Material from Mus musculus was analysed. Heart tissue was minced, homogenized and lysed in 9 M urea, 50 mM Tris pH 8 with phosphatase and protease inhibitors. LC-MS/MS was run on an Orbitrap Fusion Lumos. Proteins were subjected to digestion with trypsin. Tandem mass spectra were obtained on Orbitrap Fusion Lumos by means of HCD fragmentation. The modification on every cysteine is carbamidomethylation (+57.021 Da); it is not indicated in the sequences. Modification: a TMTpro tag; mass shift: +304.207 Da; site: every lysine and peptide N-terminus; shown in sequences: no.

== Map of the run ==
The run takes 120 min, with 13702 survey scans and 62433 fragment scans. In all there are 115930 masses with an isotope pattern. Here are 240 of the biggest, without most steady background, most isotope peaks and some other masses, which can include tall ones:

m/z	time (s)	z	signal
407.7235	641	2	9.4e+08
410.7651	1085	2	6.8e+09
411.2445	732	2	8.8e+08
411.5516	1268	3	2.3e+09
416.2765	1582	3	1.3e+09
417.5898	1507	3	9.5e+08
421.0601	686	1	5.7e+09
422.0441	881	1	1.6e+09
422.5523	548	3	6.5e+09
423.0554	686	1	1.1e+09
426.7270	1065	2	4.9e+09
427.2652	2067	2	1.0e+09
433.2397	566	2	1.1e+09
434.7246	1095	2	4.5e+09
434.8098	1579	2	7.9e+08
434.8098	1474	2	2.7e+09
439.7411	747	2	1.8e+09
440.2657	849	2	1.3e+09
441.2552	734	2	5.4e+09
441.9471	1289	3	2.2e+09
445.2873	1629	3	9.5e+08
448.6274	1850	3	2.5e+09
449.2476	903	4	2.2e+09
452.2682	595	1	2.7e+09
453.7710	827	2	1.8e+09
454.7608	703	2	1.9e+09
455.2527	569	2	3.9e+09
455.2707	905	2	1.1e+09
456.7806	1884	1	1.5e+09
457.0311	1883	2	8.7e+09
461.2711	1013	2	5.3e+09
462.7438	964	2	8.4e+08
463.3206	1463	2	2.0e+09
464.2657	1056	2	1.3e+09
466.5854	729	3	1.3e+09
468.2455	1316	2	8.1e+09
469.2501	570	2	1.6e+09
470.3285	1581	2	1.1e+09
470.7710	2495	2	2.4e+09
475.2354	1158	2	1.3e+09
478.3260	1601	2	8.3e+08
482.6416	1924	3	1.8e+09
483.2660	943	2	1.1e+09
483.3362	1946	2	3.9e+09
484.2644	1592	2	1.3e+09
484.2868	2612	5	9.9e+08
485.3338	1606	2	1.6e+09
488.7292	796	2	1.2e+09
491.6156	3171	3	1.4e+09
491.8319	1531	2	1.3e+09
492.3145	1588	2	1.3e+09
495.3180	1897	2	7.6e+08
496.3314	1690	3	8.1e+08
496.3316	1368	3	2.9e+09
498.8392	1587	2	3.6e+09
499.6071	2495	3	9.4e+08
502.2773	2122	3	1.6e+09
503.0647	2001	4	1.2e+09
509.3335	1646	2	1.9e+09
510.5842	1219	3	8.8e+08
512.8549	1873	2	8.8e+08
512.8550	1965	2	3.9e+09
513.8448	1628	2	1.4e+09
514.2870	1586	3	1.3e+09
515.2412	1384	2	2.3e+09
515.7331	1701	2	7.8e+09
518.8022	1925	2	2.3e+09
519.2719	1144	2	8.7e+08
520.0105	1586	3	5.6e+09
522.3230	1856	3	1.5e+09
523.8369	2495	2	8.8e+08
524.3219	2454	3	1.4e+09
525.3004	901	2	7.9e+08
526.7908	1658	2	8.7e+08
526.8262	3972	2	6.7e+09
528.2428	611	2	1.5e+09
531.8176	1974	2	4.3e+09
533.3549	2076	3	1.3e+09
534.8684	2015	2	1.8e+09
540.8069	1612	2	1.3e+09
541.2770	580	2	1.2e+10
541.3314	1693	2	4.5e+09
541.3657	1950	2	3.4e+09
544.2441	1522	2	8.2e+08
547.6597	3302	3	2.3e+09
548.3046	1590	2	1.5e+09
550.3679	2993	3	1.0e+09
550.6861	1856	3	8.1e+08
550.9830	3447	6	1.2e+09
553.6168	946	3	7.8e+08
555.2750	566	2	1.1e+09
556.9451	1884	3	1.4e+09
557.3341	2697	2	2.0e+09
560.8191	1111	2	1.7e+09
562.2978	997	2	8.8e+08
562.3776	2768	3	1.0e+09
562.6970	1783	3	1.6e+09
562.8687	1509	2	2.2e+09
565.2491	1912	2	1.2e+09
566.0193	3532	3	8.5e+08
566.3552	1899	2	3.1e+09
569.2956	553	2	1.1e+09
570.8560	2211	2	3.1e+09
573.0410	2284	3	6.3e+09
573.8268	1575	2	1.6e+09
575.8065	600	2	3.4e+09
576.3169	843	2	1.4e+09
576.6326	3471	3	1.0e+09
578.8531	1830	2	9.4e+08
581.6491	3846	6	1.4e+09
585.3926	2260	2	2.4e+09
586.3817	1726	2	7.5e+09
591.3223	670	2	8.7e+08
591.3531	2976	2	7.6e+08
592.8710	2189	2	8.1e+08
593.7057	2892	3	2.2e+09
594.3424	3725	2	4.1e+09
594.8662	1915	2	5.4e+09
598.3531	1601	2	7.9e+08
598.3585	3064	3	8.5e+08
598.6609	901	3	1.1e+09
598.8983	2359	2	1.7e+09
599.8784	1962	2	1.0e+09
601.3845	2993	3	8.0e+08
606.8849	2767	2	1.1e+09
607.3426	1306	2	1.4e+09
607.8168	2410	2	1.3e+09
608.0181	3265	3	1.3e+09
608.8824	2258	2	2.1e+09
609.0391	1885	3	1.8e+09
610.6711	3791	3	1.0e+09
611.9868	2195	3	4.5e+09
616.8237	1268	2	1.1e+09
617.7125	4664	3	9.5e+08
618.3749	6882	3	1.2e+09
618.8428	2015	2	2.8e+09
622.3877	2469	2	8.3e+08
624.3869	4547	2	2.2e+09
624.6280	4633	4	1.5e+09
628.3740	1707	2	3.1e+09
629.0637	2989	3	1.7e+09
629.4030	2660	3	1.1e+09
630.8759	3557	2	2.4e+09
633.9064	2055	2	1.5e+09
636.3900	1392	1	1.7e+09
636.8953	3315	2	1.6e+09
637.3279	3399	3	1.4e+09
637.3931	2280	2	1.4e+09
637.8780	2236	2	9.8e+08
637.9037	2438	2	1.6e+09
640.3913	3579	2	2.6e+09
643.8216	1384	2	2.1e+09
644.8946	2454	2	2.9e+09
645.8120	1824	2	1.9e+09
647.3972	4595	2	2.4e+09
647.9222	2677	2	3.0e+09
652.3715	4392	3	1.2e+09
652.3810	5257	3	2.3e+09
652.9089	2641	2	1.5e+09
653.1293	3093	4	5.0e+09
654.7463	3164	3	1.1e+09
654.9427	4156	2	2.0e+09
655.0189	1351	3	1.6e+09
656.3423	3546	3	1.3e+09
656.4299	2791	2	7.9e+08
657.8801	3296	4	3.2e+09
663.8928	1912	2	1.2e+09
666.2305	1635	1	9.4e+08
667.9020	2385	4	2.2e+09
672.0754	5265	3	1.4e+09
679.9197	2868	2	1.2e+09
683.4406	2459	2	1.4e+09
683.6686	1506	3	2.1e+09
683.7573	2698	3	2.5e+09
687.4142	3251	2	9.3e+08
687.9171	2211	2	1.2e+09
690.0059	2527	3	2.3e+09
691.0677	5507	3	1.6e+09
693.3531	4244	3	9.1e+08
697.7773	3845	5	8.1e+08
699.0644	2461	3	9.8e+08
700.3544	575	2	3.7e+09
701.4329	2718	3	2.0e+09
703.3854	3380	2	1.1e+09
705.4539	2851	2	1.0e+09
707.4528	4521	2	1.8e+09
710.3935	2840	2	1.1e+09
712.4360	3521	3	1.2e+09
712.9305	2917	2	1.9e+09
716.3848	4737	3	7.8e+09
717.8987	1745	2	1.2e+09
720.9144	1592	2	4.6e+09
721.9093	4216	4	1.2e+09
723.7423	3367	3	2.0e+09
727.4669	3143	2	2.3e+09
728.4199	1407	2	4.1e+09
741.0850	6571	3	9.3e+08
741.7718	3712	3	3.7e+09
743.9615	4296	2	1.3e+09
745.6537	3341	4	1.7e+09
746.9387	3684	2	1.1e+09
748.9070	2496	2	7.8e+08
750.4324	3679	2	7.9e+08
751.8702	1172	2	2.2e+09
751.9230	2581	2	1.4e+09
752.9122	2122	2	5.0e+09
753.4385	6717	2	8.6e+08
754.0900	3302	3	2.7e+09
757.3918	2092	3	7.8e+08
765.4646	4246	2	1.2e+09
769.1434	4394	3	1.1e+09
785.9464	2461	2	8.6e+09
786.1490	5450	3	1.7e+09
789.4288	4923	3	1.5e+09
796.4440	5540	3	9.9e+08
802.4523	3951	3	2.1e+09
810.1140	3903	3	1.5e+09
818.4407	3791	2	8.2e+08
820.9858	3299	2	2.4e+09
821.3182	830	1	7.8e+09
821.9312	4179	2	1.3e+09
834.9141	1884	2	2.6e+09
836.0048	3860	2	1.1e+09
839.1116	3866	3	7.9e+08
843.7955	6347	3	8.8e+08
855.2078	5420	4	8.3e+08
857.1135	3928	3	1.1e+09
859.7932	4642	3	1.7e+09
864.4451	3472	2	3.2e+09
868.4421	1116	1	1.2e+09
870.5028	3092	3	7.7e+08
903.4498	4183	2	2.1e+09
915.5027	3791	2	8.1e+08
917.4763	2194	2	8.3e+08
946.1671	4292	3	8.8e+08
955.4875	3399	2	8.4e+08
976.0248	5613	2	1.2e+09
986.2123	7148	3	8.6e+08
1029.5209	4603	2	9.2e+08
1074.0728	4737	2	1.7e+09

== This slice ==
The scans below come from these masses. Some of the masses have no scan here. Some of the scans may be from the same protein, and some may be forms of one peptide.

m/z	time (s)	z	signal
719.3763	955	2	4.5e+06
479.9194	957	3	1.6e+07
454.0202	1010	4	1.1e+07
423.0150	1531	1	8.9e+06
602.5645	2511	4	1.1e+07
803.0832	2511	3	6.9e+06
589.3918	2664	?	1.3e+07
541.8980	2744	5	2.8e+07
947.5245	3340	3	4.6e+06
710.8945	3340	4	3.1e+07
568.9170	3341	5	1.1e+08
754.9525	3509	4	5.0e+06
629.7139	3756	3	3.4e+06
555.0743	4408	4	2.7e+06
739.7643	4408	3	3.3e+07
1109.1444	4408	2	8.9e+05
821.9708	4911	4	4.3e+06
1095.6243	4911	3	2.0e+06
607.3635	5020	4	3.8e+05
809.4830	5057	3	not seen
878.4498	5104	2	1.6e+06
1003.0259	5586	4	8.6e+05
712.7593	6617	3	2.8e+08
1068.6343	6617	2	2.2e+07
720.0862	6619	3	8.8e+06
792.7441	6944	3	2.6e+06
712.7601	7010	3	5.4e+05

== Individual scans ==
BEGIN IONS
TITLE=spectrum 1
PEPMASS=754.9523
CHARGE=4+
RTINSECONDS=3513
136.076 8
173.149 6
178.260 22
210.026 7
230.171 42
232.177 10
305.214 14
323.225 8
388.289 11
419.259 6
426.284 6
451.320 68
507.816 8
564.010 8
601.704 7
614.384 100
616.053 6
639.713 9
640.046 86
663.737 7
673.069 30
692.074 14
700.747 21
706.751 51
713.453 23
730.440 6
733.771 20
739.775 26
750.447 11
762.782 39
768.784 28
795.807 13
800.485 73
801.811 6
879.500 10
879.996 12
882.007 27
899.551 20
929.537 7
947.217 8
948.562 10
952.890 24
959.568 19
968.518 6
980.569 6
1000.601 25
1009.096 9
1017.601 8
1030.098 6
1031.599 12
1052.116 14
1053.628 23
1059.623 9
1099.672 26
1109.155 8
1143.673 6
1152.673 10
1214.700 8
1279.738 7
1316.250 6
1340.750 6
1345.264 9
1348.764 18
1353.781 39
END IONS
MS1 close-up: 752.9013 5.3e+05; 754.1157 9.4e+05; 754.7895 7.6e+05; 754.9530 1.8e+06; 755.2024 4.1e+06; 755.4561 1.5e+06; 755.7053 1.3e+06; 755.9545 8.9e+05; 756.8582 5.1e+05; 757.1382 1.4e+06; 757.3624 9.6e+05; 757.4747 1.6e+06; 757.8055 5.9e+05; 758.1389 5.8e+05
Fragment ions: 451.320 = y1 | 614.384 = y2 | 713.453 = y3 | 800.485 = y4 | 899.551 = y5 | 1000.601 = y6 | 1099.672 = y7 | 1214.700 = y8 | 419.259 = b1 | 426.284 = b2^2 | 507.816 = b3^2 | 564.010 = b7^3 | 601.704 = b8^3 | 959.568 = b9^2 | 640.046 = b9^3 | 1009.096 = b10^2 | 673.069 = b10^3 | 1059.623 = b11^2 | 706.751 = b11^3 | 1109.155 = b12^2 | 739.775 = b12^3 | 1152.673 = b13^2 | 768.784 = b13^3 | 801.811 = b14^3 | 1053.628 = b4-H2O | 1143.673 = b13-H2O^2 | 750.447 = parent-H2O^4 | 136.076 = imm. Y | 305.214 = whole tag
Match: NKYGGEKIDVTVSVYK (secure, 99%)

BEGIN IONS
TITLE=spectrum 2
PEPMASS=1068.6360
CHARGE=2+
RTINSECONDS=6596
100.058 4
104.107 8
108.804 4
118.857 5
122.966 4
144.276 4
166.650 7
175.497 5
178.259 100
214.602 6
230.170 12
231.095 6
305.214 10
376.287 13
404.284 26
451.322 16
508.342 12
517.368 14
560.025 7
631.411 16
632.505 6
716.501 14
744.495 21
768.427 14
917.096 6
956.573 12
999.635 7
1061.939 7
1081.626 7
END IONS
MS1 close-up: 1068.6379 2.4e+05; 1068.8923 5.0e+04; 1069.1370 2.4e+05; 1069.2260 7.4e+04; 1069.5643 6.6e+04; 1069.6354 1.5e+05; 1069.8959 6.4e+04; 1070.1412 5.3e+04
Fragment ions: 451.322 = y1 | 508.342 = y2 | 768.427 = y4 | 1081.626 = y7 | 404.284 = b1 | 517.368 = b2 | 631.411 = b4 | 744.495 = b5 | 956.573 = b7 | 376.287 = a1 | 716.501 = a5 | 305.214 = whole tag
Match: VIGGLPDVVTIMEGK (secure, 99%)

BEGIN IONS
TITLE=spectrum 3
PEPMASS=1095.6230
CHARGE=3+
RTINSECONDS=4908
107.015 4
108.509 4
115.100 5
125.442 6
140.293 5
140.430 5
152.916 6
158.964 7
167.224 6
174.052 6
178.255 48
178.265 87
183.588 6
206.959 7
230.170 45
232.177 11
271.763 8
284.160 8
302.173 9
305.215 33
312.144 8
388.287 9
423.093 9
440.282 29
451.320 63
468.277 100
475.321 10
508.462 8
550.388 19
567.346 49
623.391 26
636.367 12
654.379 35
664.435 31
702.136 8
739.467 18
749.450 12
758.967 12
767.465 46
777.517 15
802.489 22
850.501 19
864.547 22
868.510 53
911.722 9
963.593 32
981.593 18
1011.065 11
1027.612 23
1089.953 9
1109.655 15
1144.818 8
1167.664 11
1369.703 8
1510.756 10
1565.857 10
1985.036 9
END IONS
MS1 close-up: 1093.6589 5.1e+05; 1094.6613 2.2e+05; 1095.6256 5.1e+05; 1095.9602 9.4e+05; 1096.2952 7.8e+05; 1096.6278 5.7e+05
Fragment ions: 451.320 = y1 | 550.388 = y2 | 664.435 = y3 | 777.517 = y4 | 864.547 = y5 | 1027.612 = y6 | 758.967 = y8^2 | 802.489 = y9^2 | 468.277 = b1 | 567.346 = b2 | 654.379 = b3 | 767.465 = b4 | 868.510 = b5 | 981.593 = b6 | 1109.655 = b7 | 636.367 = b3-H2O | 749.450 = b4-H2O | 850.501 = b5-H2O | 963.593 = b6-H2O | 440.282 = a1 | 739.467 = a4 | 1089.953 = parent-NH3^3 | 284.160 = internal SLT-H2O | 302.173 = internal SLT | 305.215 = whole tag
Match: YVSLTIQGVTAEDSGKYSINVK (secure, 99%)

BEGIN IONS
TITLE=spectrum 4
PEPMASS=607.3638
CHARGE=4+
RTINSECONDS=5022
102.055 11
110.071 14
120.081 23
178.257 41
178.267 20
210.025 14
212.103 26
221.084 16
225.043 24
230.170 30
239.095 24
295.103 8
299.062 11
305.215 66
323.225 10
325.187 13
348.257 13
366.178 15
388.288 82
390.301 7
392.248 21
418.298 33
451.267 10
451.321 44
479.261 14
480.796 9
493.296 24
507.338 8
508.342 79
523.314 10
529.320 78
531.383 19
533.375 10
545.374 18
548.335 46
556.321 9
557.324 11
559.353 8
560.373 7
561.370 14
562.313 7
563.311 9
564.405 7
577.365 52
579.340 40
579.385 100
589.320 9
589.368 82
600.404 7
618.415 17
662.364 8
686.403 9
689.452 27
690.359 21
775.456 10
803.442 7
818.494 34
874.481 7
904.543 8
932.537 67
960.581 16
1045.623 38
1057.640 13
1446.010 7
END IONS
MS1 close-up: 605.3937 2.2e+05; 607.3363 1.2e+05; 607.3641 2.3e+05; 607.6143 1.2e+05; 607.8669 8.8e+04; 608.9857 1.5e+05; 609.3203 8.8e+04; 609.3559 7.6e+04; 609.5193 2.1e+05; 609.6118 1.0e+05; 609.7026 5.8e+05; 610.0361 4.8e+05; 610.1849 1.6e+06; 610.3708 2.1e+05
Fragment ions: 451.321 = y1 | 508.342 = y2 | 579.385 = y3 | 960.581 = y8 | 480.796 = y8^2 | 1057.640 = y9 | 529.320 = y9^2 | 418.298 = b1 | 531.383 = b2 | 618.415 = b3 | 689.452 = b4 | 818.494 = b5 | 932.537 = b6 | 1045.623 = b7 | 561.370 = y3-H2O | 600.404 = b3-H2O | 390.301 = a1 | 904.543 = a6 | 212.103 = internal PGG | 325.187 = internal NIP | 366.178 = internal PPGGG | 479.261 = internal PPGGGL | 102.055 = imm. E | 305.215 = whole tag
Match: ILSAENIPNLPPGGGLAGK (secure, 99%)

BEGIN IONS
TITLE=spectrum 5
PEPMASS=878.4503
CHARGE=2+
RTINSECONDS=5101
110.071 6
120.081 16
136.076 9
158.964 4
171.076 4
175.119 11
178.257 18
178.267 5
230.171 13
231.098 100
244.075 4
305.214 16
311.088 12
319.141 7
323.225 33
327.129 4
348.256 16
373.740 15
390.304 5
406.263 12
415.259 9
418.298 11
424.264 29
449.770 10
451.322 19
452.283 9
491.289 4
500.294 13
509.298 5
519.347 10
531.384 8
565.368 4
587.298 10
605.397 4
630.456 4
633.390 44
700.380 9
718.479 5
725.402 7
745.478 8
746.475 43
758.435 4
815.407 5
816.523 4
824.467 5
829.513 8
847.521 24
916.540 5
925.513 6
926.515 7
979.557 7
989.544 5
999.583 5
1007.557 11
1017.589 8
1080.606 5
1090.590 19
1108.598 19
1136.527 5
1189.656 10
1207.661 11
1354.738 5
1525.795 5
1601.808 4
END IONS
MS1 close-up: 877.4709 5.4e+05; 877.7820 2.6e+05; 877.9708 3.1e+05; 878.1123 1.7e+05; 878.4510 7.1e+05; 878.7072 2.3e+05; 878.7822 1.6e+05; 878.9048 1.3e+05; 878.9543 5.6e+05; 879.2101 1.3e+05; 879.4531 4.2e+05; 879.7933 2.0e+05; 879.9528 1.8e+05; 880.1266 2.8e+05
Fragment ions: 231.098 = y2 | 406.263 = b1 | 519.347 = b2 | 633.390 = b3 | 746.475 = b4 | 847.521 = b5 | 1007.557 = b6 | 1108.598 = b7 | 1207.661 = b8 | 1354.738 = b9 | 1525.795 = b11 | 327.129 = y3-H2O | 829.513 = b5-H2O | 989.544 = b6-H2O | 1090.590 = b7-H2O | 1189.656 = b8-H2O | 605.397 = a3 | 718.479 = a4 | 979.557 = a6 | 1080.606 = a7 | 319.141 = internal FGN | 120.081 = imm. F | 305.214 = whole tag
Match: TLNLTCTVFGNPD (secure, 99%)

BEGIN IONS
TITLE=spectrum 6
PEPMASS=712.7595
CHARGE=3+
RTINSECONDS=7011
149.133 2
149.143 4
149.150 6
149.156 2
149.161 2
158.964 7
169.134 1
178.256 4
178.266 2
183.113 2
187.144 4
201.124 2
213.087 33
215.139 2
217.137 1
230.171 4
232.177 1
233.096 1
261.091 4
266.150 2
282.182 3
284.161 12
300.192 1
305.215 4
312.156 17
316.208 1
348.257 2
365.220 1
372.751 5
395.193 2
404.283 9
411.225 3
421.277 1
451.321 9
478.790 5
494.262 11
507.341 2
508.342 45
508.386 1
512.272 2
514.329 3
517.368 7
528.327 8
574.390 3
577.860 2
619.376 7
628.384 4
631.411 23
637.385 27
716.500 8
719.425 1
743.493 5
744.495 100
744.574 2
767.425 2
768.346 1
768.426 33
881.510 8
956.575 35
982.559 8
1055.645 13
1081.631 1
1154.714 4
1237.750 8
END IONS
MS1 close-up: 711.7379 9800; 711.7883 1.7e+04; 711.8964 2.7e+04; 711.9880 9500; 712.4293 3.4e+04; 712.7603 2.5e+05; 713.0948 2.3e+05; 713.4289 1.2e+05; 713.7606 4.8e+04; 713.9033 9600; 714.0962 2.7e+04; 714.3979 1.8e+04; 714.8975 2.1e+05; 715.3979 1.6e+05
The same neutral mass as scan 2, in a different charge state, but 7 min later. Recurring here: scan 2's b2, b4, b5, b7, y1, y2, y4 and y7.
Fragment ions: 451.321 = y1 | 508.342 = y2 | 637.385 = y3 | 768.426 = y4 | 881.510 = y5 | 982.559 = y6 | 1081.631 = y7 | 404.283 = b1 | 517.368 = b2 | 574.390 = b3 | 631.411 = b4 | 744.495 = b5 | 956.575 = b7 | 1055.645 = b8 | 1154.714 = b9 | 619.376 = y3-H2O | 1237.750 = b10-H2O | 716.500 = a5 | 183.113 = internal VT-H2O | 187.144 = internal TI-CO | 201.124 = internal VT | 213.087 = internal PD | 215.139 = internal TI | 233.096 = internal ME-CO | 261.091 = internal ME | 282.182 = internal VVT-H2O | 300.192 = internal VVT | 312.156 = internal PDV | 411.225 = internal PDVV | 512.272 = internal PDVVT | 305.215 = whole tag
Match: VIGGLPDVVTIMEGK (secure, 99%)

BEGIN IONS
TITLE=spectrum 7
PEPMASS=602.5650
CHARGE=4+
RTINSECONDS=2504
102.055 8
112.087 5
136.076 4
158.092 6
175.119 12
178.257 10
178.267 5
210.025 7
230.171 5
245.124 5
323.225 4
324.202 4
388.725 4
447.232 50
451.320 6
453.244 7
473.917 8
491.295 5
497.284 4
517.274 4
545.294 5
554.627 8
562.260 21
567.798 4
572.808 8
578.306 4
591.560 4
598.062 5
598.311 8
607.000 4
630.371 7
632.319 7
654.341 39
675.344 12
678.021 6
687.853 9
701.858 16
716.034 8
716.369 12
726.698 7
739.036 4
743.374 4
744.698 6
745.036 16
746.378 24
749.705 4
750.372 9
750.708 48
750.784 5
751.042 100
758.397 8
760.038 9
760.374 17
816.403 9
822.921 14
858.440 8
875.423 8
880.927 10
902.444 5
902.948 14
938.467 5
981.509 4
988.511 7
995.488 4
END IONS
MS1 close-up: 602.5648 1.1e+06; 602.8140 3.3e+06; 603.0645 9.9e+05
Fragment ions: 175.119 = y1 | 447.232 = y4 | 562.260 = y5 | 675.344 = y6 | 746.378 = y7 | 875.423 = y8 | 988.511 = y9 | 572.808 = y10^2 | 687.853 = y12^2 | 816.403 = y14^2 | 880.927 = y15^2 | 491.295 = b1 | 324.202 = b2^2 | 388.725 = b3^2 | 453.244 = b4^2 | 517.274 = b5^2 | 567.798 = b6^2 | 632.319 = b7^2 | 473.917 = b8^3 | 554.627 = b10^3 | 578.306 = b11^3 | 654.341 = b13^3 | 678.021 = b14^3 | 716.034 = b15^3 | 158.092 = y1-NH3 | 245.124 = y2-NH3 | 743.374 = y13-NH3^2 | 630.371 = b2-NH3 | 701.858 = b8-NH3^2 | 758.397 = b9-NH3^2 | 822.921 = b10-NH3^2 | 858.440 = b11-NH3^2 | 598.062 = parent-H2O^4 | 598.311 = parent-NH3^4 | 102.055 = imm. E | 112.087 = imm. R-NH3 | 716.369 = b15^3+i
Match: WREEQTERLEALDANSR (secure, 99%)

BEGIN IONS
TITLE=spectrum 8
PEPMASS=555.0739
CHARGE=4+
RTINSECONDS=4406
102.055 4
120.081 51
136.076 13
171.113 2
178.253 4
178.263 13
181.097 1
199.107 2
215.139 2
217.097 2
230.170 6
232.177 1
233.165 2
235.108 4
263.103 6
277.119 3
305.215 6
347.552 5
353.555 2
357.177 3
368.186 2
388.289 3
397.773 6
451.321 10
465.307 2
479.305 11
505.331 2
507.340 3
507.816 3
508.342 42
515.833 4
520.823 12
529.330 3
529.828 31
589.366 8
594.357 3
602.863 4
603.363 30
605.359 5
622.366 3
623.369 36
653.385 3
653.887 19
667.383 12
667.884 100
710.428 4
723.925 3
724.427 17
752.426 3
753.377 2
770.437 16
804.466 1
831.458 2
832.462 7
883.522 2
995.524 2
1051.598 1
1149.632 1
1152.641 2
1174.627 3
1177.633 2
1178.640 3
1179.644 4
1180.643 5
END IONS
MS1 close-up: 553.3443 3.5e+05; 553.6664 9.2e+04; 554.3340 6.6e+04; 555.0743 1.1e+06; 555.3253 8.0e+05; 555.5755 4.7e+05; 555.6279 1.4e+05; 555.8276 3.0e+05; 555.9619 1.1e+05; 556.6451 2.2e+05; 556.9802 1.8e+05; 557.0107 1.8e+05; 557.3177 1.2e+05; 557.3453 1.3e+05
Fragment ions: 451.321 = y1 | 508.342 = y2 | 623.369 = y3 | 770.437 = y4 | 883.522 = y5 | 397.773 = b2^2 | 479.305 = b3^2 | 529.828 = b4^2 | 603.363 = b5^2 | 667.884 = b6^2 | 724.427 = b7^2 | 605.359 = y3-H2O | 752.426 = y4-H2O | 520.823 = b4-H2O^2 | 594.357 = b5-H2O^2 | 235.108 = internal FD-CO | 263.103 = internal FD | 277.119 = internal FE | 102.055 = imm. E | 120.081 = imm. F | 136.076 = imm. Y | 305.215 = whole tag
Match: GKYTFEIFDGK (secure, 99%)

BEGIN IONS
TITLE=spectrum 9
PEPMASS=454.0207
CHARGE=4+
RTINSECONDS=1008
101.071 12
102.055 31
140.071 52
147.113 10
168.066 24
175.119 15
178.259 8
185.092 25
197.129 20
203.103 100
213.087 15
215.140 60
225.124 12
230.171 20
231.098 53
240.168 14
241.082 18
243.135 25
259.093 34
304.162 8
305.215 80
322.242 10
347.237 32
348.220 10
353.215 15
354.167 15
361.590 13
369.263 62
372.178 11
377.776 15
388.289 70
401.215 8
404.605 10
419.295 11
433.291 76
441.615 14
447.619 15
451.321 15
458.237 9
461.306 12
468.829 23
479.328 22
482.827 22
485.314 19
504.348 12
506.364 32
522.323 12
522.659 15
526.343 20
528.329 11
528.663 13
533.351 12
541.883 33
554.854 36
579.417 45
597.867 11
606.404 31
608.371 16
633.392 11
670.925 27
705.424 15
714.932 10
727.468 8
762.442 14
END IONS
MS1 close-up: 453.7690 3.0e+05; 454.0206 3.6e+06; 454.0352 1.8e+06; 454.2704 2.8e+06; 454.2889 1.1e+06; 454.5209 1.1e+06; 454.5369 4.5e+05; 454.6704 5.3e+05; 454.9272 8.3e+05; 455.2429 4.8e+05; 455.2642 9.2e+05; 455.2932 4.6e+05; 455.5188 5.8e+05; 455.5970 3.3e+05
Fragment ions: none
Match: unassigned

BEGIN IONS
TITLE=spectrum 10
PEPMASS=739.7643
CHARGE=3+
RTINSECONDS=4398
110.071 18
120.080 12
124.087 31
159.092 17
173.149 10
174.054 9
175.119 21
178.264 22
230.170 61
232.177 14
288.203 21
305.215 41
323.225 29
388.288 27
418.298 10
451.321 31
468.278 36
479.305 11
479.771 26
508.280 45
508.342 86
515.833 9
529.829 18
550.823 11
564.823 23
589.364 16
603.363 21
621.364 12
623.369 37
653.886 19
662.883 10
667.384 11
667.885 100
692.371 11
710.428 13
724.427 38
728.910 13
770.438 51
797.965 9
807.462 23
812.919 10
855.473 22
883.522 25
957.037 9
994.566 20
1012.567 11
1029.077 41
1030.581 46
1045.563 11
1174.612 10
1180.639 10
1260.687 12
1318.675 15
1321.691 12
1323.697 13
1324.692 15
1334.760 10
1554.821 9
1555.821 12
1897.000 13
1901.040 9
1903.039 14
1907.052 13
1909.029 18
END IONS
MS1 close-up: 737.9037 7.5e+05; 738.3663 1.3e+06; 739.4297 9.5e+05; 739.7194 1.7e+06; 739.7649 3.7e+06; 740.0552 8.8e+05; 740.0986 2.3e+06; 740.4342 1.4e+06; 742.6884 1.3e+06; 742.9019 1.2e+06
Same neutral mass as scan 8, in a different charge state and at about the same time. Shared peaks include that scan's b5^2, b6^2, b7^2, y1, y2, y3, y4 and y5.
Fragment ions: 451.321 = y1 | 508.342 = y2 | 623.369 = y3 | 770.438 = y4 | 883.522 = y5 | 1012.567 = y6 | 1260.687 = y8 | 479.305 = b3^2 | 529.829 = b4^2 | 603.363 = b5^2 | 1334.760 = b6 | 667.885 = b6^2 | 724.427 = b7^2 | 797.965 = b8^2 | 855.473 = b9^2 | 120.080 = imm. F | 305.215 = whole tag
Match: GKYTFEIFDGK (secure, 99%)

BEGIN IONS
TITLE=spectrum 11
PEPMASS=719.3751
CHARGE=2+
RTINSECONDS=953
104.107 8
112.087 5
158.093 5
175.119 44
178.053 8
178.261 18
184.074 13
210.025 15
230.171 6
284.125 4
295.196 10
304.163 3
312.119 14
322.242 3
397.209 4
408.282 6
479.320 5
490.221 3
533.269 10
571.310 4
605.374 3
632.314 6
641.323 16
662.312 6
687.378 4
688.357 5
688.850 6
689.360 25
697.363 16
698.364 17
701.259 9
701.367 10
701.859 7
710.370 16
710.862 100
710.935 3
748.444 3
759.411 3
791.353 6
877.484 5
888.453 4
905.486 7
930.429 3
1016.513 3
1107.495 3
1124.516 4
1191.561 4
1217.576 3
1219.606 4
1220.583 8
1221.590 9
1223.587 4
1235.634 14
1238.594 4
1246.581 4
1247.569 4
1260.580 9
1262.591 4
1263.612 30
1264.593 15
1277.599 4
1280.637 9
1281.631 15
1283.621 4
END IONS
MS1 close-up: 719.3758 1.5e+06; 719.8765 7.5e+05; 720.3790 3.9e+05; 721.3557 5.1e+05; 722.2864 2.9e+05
Fragment ions: 175.119 = y1 | 304.163 = y2 | 533.269 = y4 | 662.312 = y5 | 791.353 = y6 | 905.486 = b4 | 632.314 = b7^2 | 158.093 = y1-NH3 | 930.429 = y7-NH3 | 759.411 = b3-NH3 | 888.453 = b4-NH3 | 1016.513 = b5-NH3 | 748.444 = a3 | 877.484 = a4 | 710.370 = parent-H2O^2 | 710.862 = parent-NH3^2 | 112.087 = imm. R-NH3
Match: WREEQTER (secure, 99%)

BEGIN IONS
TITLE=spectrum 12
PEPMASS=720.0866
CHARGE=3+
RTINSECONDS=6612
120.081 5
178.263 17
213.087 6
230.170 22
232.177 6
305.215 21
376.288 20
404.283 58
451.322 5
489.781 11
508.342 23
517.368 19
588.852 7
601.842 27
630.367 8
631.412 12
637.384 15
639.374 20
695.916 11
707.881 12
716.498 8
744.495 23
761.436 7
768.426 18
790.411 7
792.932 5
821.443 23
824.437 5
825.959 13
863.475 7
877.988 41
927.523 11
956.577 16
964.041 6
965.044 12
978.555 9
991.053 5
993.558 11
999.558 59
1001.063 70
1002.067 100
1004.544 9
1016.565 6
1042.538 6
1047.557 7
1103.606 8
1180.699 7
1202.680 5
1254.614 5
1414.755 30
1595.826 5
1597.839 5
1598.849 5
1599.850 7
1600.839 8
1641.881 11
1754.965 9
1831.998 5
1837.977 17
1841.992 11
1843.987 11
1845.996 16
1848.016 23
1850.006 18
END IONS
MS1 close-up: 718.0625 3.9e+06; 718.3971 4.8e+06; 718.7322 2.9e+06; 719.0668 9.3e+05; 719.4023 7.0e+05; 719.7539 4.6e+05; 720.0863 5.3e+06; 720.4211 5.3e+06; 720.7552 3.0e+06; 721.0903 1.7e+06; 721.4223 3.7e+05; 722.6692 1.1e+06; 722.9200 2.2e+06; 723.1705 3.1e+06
Fragment ions: none
Match: no peptide assigned

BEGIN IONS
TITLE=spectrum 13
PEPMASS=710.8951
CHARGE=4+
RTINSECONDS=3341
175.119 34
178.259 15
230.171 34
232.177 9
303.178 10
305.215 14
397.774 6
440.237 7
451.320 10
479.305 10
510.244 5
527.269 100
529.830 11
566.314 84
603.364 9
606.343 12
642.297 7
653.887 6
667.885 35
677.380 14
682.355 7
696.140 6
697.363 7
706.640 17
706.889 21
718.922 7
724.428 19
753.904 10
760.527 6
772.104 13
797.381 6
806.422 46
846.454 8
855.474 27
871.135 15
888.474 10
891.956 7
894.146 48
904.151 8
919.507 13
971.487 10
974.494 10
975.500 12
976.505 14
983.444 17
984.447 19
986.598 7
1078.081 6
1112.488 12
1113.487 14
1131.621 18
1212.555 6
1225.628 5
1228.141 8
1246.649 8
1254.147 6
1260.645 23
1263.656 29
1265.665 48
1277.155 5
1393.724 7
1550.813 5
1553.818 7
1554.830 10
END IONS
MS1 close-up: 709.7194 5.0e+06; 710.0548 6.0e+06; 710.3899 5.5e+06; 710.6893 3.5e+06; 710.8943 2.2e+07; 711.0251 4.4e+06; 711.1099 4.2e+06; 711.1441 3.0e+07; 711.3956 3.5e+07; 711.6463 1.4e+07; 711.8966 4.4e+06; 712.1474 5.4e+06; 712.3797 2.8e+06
Relative to scan 10, this peptide measures about 623.28 Da heavier. Shared peaks include that scan's b3^2, b4^2, b5^2, b6^2, b7^2 and b9^2. Shifted by that mass: that scan's y2 to 1131.621 (y7 here), y3 to 1246.649 (y8 here), y4 to 1393.724 (y9 here).
Fragment ions: 175.119 = y1 | 303.178 = y2 | 440.237 = y3 | 527.269 = y4 | 642.297 = y5 | 1131.621 = y7 | 566.314 = y7^2 | 1246.649 = y8 | 1393.724 = y9 | 697.363 = y9^2 | 753.904 = y10^2 | 891.956 = y12^2 | 397.774 = b2^2 | 479.305 = b3^2 | 529.830 = b4^2 | 603.364 = b5^2 | 667.885 = b6^2 | 724.428 = b7^2 | 855.474 = b9^2 | 772.104 = b12^3 | 510.244 = y4-NH3 | 706.640 = parent-NH3^4 | 305.215 = whole tag | 706.889 = parent-NH3^4+i
Match: GKYTFEIFDGKDSHQR (secure, 99%)

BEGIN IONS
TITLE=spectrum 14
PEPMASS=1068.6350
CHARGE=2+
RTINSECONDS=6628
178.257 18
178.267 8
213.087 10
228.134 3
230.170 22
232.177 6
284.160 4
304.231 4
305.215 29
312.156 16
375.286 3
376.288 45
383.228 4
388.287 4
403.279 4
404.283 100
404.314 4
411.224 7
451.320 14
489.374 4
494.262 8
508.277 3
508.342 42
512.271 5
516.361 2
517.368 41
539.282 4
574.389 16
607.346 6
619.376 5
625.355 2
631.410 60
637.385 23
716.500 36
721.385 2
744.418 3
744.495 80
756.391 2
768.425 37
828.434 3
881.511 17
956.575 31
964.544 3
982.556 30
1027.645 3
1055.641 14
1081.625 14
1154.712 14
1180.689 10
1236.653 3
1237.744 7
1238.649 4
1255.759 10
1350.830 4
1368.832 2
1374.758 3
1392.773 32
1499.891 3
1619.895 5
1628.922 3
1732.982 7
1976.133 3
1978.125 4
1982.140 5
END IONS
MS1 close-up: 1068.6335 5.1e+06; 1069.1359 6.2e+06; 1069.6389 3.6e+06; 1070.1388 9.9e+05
Same neutral mass as scan 6, in a different charge state, but 6 min earlier. The peaks in common include scan 6's b9, y1, y2, y3, y4, y5, y6 and y7.
Fragment ions: 451.320 = y1 | 508.342 = y2 | 637.385 = y3 | 768.425 = y4 | 881.511 = y5 | 982.556 = y6 | 1081.625 = y7 | 1180.689 = y8 | 1392.773 = y10 | 1619.895 = y13 | 1732.982 = y14 | 404.283 = b1 | 517.368 = b2 | 574.389 = b3 | 631.410 = b4 | 744.495 = b5 | 956.575 = b7 | 1055.641 = b8 | 1154.712 = b9 | 1255.759 = b10 | 1368.832 = b11 | 1499.891 = b12 | 1628.922 = b13 | 619.376 = y3-H2O | 964.544 = y6-H2O | 1374.758 = y10-H2O | 1237.744 = b10-H2O | 1350.830 = b11-H2O | 376.288 = a1 | 489.374 = a2 | 716.500 = a5 | 1027.645 = a8 | 213.087 = internal PD | 228.134 = internal IGG | 312.156 = internal PDV | 411.224 = internal PDVV | 512.271 = internal PDVVT | 625.355 = internal PDVVTI | 305.215 = whole tag
Match: VIGGLPDVVTIMEGK (secure, 99%)

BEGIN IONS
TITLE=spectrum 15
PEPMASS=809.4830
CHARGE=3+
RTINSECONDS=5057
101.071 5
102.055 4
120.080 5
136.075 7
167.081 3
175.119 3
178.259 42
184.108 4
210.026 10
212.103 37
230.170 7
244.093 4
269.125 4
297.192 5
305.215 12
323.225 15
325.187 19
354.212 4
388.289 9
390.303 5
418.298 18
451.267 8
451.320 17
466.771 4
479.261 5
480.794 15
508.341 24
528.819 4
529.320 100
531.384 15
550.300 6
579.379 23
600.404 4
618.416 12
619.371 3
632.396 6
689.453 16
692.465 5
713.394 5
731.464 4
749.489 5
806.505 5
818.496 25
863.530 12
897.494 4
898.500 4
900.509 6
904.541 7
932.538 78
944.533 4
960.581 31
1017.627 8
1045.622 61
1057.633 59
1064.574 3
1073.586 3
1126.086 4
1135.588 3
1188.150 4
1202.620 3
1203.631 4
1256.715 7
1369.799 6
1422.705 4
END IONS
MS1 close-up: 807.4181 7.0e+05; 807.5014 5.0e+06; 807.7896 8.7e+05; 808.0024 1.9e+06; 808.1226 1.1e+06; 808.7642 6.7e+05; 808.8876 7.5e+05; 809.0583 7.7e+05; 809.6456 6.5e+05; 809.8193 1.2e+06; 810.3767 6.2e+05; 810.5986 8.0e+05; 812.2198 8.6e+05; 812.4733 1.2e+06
The same neutral mass as scan 4, in a different charge state. The peaks in common include that scan's b7, y1, y2, y3, y8, y8^2, y9 and y9^2.
Fragment ions: 451.320 = y1 | 508.341 = y2 | 579.379 = y3 | 692.465 = y4 | 749.489 = y5 | 806.505 = y6 | 863.530 = y7 | 960.581 = y8 | 480.794 = y8^2 | 1057.633 = y9 | 529.320 = y9^2 | 418.298 = b1 | 531.384 = b2 | 618.416 = b3 | 689.453 = b4 | 818.496 = b5 | 932.538 = b6 | 1045.622 = b7 | 1256.715 = b9 | 1369.799 = b10 | 600.404 = b3-H2O | 390.303 = a1 | 904.541 = a6 | 1017.627 = a7 | 184.108 = internal PN-CO | 212.103 = internal PN | 244.093 = internal EN | 269.125 = internal PGGG | 325.187 = internal NIP | 479.261 = internal PPGGGL | 102.055 = imm. E | 305.215 = whole tag
Match: ILSAENIPNLPPGGGLAGK (secure, 99%)

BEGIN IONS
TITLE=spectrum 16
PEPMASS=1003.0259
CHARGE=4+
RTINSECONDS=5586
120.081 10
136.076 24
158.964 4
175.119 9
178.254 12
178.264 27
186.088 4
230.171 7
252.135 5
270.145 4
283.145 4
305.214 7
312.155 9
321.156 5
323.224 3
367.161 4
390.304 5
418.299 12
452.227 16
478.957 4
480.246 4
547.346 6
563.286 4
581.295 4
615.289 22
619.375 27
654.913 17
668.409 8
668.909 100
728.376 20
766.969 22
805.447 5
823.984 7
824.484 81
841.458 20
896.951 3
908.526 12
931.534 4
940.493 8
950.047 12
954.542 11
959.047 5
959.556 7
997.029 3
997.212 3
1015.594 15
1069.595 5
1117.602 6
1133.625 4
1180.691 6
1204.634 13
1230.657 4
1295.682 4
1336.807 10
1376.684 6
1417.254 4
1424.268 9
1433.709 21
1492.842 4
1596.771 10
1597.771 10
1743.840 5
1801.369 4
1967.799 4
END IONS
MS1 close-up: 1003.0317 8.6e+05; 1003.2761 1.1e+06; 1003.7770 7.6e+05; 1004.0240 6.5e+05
Fragment ions: none
Match: no confident match

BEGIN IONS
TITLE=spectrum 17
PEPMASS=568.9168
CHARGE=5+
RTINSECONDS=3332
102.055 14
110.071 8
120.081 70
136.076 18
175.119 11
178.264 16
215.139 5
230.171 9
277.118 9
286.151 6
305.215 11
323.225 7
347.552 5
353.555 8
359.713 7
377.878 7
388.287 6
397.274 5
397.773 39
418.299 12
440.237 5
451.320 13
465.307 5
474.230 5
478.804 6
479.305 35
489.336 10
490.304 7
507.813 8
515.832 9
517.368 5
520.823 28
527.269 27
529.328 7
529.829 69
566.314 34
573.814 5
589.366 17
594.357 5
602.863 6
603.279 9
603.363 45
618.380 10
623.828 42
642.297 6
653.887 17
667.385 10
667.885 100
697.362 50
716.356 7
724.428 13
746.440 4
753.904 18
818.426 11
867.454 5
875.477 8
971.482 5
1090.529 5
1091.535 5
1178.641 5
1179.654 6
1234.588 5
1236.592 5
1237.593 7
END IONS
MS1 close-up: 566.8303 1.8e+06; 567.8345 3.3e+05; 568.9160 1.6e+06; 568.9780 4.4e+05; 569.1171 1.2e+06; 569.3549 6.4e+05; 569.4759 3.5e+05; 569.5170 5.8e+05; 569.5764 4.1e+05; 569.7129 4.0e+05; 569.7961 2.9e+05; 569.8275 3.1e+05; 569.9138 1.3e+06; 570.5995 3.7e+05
The same neutral mass as scan 13, in a different charge state and at about the same time. Recurring here: scan 13's b7^2, y1, y3, y4, y5, y7^2, y9^2 and y10^2.
Fragment ions: 175.119 = y1 | 440.237 = y3 | 527.269 = y4 | 642.297 = y5 | 566.314 = y7^2 | 377.878 = y7^3 | 623.828 = y8^2 | 697.362 = y9^2 | 753.904 = y10^2 | 818.426 = y11^2 | 397.773 = b2^2 | 479.305 = b3^2 | 529.829 = b4^2 | 603.363 = b5^2 | 667.885 = b6^2 | 724.428 = b7^2 | 286.151 = y2-NH3 | 520.823 = b4-H2O^2 | 594.357 = b5-H2O^2 | 875.477 = b10-NH3^2 | 277.118 = internal FE | 102.055 = imm. E | 110.071 = imm. H | 120.081 = imm. F | 136.076 = imm. Y | 305.215 = whole tag
Match: GKYTFEIFDGKDSHQR (secure, 99%)

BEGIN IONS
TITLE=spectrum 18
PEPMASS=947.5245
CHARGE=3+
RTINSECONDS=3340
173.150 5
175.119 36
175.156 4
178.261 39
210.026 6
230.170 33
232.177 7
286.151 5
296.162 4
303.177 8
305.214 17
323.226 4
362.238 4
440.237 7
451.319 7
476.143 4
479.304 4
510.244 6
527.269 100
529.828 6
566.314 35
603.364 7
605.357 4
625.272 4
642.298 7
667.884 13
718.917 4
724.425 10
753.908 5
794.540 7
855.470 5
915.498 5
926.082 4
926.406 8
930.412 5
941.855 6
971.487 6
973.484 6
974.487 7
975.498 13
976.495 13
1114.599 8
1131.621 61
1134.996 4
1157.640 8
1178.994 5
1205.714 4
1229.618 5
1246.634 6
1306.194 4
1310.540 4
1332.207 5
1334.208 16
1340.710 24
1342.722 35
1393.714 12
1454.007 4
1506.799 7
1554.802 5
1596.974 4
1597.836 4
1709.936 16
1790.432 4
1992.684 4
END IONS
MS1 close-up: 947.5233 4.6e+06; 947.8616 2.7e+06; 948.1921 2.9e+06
The same neutral mass as scan 13, at another charge and at about the same time. Recurring here: that scan's y3, y4, y5, y7, y7^2, y8, y9 and y10^2.
Fragment ions: 175.119 = y1 | 303.177 = y2 | 440.237 = y3 | 527.269 = y4 | 642.298 = y5 | 1131.621 = y7 | 566.314 = y7^2 | 1246.634 = y8 | 1393.714 = y9 | 1506.799 = y10 | 753.908 = y10^2 | 362.238 = b1 | 794.540 = b2 | 479.304 = b3^2 | 529.828 = b4^2 | 1205.714 = b5 | 603.364 = b5^2 | 667.884 = b6^2 | 724.425 = b7^2 | 1709.936 = b9 | 855.470 = b9^2 | 1157.640 = b12^2 | 286.151 = y2-NH3 | 510.244 = y4-NH3 | 625.272 = y5-NH3 | 1114.599 = y7-NH3 | 1229.618 = y8-NH3 | 941.855 = parent-NH3^3 | 605.357 = internal DGK | 305.214 = whole tag
Match: GKYTFEIFDGKDSHQR (secure, 99%)

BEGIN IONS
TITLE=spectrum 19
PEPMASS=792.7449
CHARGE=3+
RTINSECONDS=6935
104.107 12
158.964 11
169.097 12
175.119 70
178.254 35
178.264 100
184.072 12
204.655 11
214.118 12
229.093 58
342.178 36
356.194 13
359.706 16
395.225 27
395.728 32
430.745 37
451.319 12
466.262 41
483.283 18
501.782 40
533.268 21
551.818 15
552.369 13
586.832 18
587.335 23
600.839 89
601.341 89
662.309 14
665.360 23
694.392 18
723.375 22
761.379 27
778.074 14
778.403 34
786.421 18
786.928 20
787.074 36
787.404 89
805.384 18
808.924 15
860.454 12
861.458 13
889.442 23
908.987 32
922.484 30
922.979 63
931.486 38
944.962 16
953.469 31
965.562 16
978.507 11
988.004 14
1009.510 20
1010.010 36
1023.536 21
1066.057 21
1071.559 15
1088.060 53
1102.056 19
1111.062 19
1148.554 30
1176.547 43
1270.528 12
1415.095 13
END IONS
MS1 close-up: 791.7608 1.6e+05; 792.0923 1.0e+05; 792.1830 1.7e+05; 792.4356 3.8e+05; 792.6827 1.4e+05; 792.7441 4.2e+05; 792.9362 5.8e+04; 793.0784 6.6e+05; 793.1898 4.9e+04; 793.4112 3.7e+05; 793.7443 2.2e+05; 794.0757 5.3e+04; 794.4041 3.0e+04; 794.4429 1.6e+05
Fragment ions: none
Match: unassigned

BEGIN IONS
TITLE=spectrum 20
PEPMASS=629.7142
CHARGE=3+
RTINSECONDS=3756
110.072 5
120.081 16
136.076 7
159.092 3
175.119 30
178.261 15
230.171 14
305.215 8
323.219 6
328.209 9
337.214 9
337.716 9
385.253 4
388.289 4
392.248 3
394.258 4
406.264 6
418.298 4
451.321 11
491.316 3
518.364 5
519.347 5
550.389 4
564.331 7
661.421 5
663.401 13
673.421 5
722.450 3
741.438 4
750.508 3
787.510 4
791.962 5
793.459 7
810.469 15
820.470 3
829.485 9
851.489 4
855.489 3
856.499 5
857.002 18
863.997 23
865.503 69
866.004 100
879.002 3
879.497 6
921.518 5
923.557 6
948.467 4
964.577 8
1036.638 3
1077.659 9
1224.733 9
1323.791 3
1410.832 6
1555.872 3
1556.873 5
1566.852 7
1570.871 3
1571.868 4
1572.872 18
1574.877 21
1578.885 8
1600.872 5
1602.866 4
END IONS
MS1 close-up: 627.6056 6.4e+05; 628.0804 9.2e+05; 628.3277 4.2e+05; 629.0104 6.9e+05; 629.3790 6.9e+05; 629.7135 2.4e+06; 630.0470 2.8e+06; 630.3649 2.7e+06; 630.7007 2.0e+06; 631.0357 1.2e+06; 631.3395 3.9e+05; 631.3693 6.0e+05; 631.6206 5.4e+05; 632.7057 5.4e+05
Fragment ions: 175.119 = y1 | 722.450 = y3 | 851.489 = y4 | 964.577 = y5 | 1077.659 = y6 | 1224.733 = y7 | 1323.791 = y8 | 1410.832 = y9 | 741.438 = y10^2 | 406.264 = b1 | 564.331 = b3 | 663.401 = b4 | 810.469 = b5 | 923.557 = b6 | 1036.638 = b7 | 857.002 = b10^2 | 120.081 = imm. F | 305.215 = whole tag
Match: TASVFLLEKDR (secure, 99%)

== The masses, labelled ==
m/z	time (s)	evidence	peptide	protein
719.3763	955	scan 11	WREEQTER	Clta
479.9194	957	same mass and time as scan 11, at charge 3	WREEQTER	Clta
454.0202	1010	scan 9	not assigned	-
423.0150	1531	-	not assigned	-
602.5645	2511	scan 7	WREEQTERLEALDANSR	Clta
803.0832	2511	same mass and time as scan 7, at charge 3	WREEQTERLEALDANSR	Clta
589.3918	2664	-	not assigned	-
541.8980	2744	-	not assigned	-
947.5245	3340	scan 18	GKYTFEIFDGKDSHQR	Myom2
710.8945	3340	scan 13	GKYTFEIFDGKDSHQR	Myom2
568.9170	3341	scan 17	GKYTFEIFDGKDSHQR	Myom2
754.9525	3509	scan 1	NKYGGEKIDVTVSVYK	Myom2
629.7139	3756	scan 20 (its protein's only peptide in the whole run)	TASVFLLEKDR	Thoc3 (rests on one peptide)
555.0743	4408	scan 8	GKYTFEIFDGK	Myom2
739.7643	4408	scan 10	GKYTFEIFDGK	Myom2
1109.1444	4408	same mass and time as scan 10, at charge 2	GKYTFEIFDGK	Myom2
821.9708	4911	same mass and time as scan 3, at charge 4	YVSLTIQGVTAEDSGKYSINVK	Myom2
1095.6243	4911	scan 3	YVSLTIQGVTAEDSGKYSINVK	Myom2
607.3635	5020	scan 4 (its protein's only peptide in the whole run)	ILSAENIPNLPPGGGLAGK	Ppm1b (rests on one peptide)
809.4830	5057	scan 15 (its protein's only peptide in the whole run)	ILSAENIPNLPPGGGLAGK	Ppm1b (rests on one peptide)
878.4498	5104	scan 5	TLNLTCTVFGNPD	Myom2
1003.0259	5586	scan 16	not assigned	-
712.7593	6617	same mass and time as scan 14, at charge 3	VIGGLPDVVTIMEGK	Myom2
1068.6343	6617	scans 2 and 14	VIGGLPDVVTIMEGK	Myom2
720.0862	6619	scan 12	not assigned	-
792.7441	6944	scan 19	not assigned	-
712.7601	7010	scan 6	VIGGLPDVVTIMEGK	Myom2

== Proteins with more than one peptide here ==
- Scans 1, 2, 3, 5, 6, 8, 10, 13, 14, 17 and 18: 6 peptides of Myomesin 2 (Myom2, Q14BI5). These scans cover residues 1299-1314, 1346-1373 and 1400-1437 of its 1463 residues.
- Scans 7 and 11: 2 peptides of Clathrin light chain A (Clta, O08585). These scans cover residues 112-128 of its 235 residues.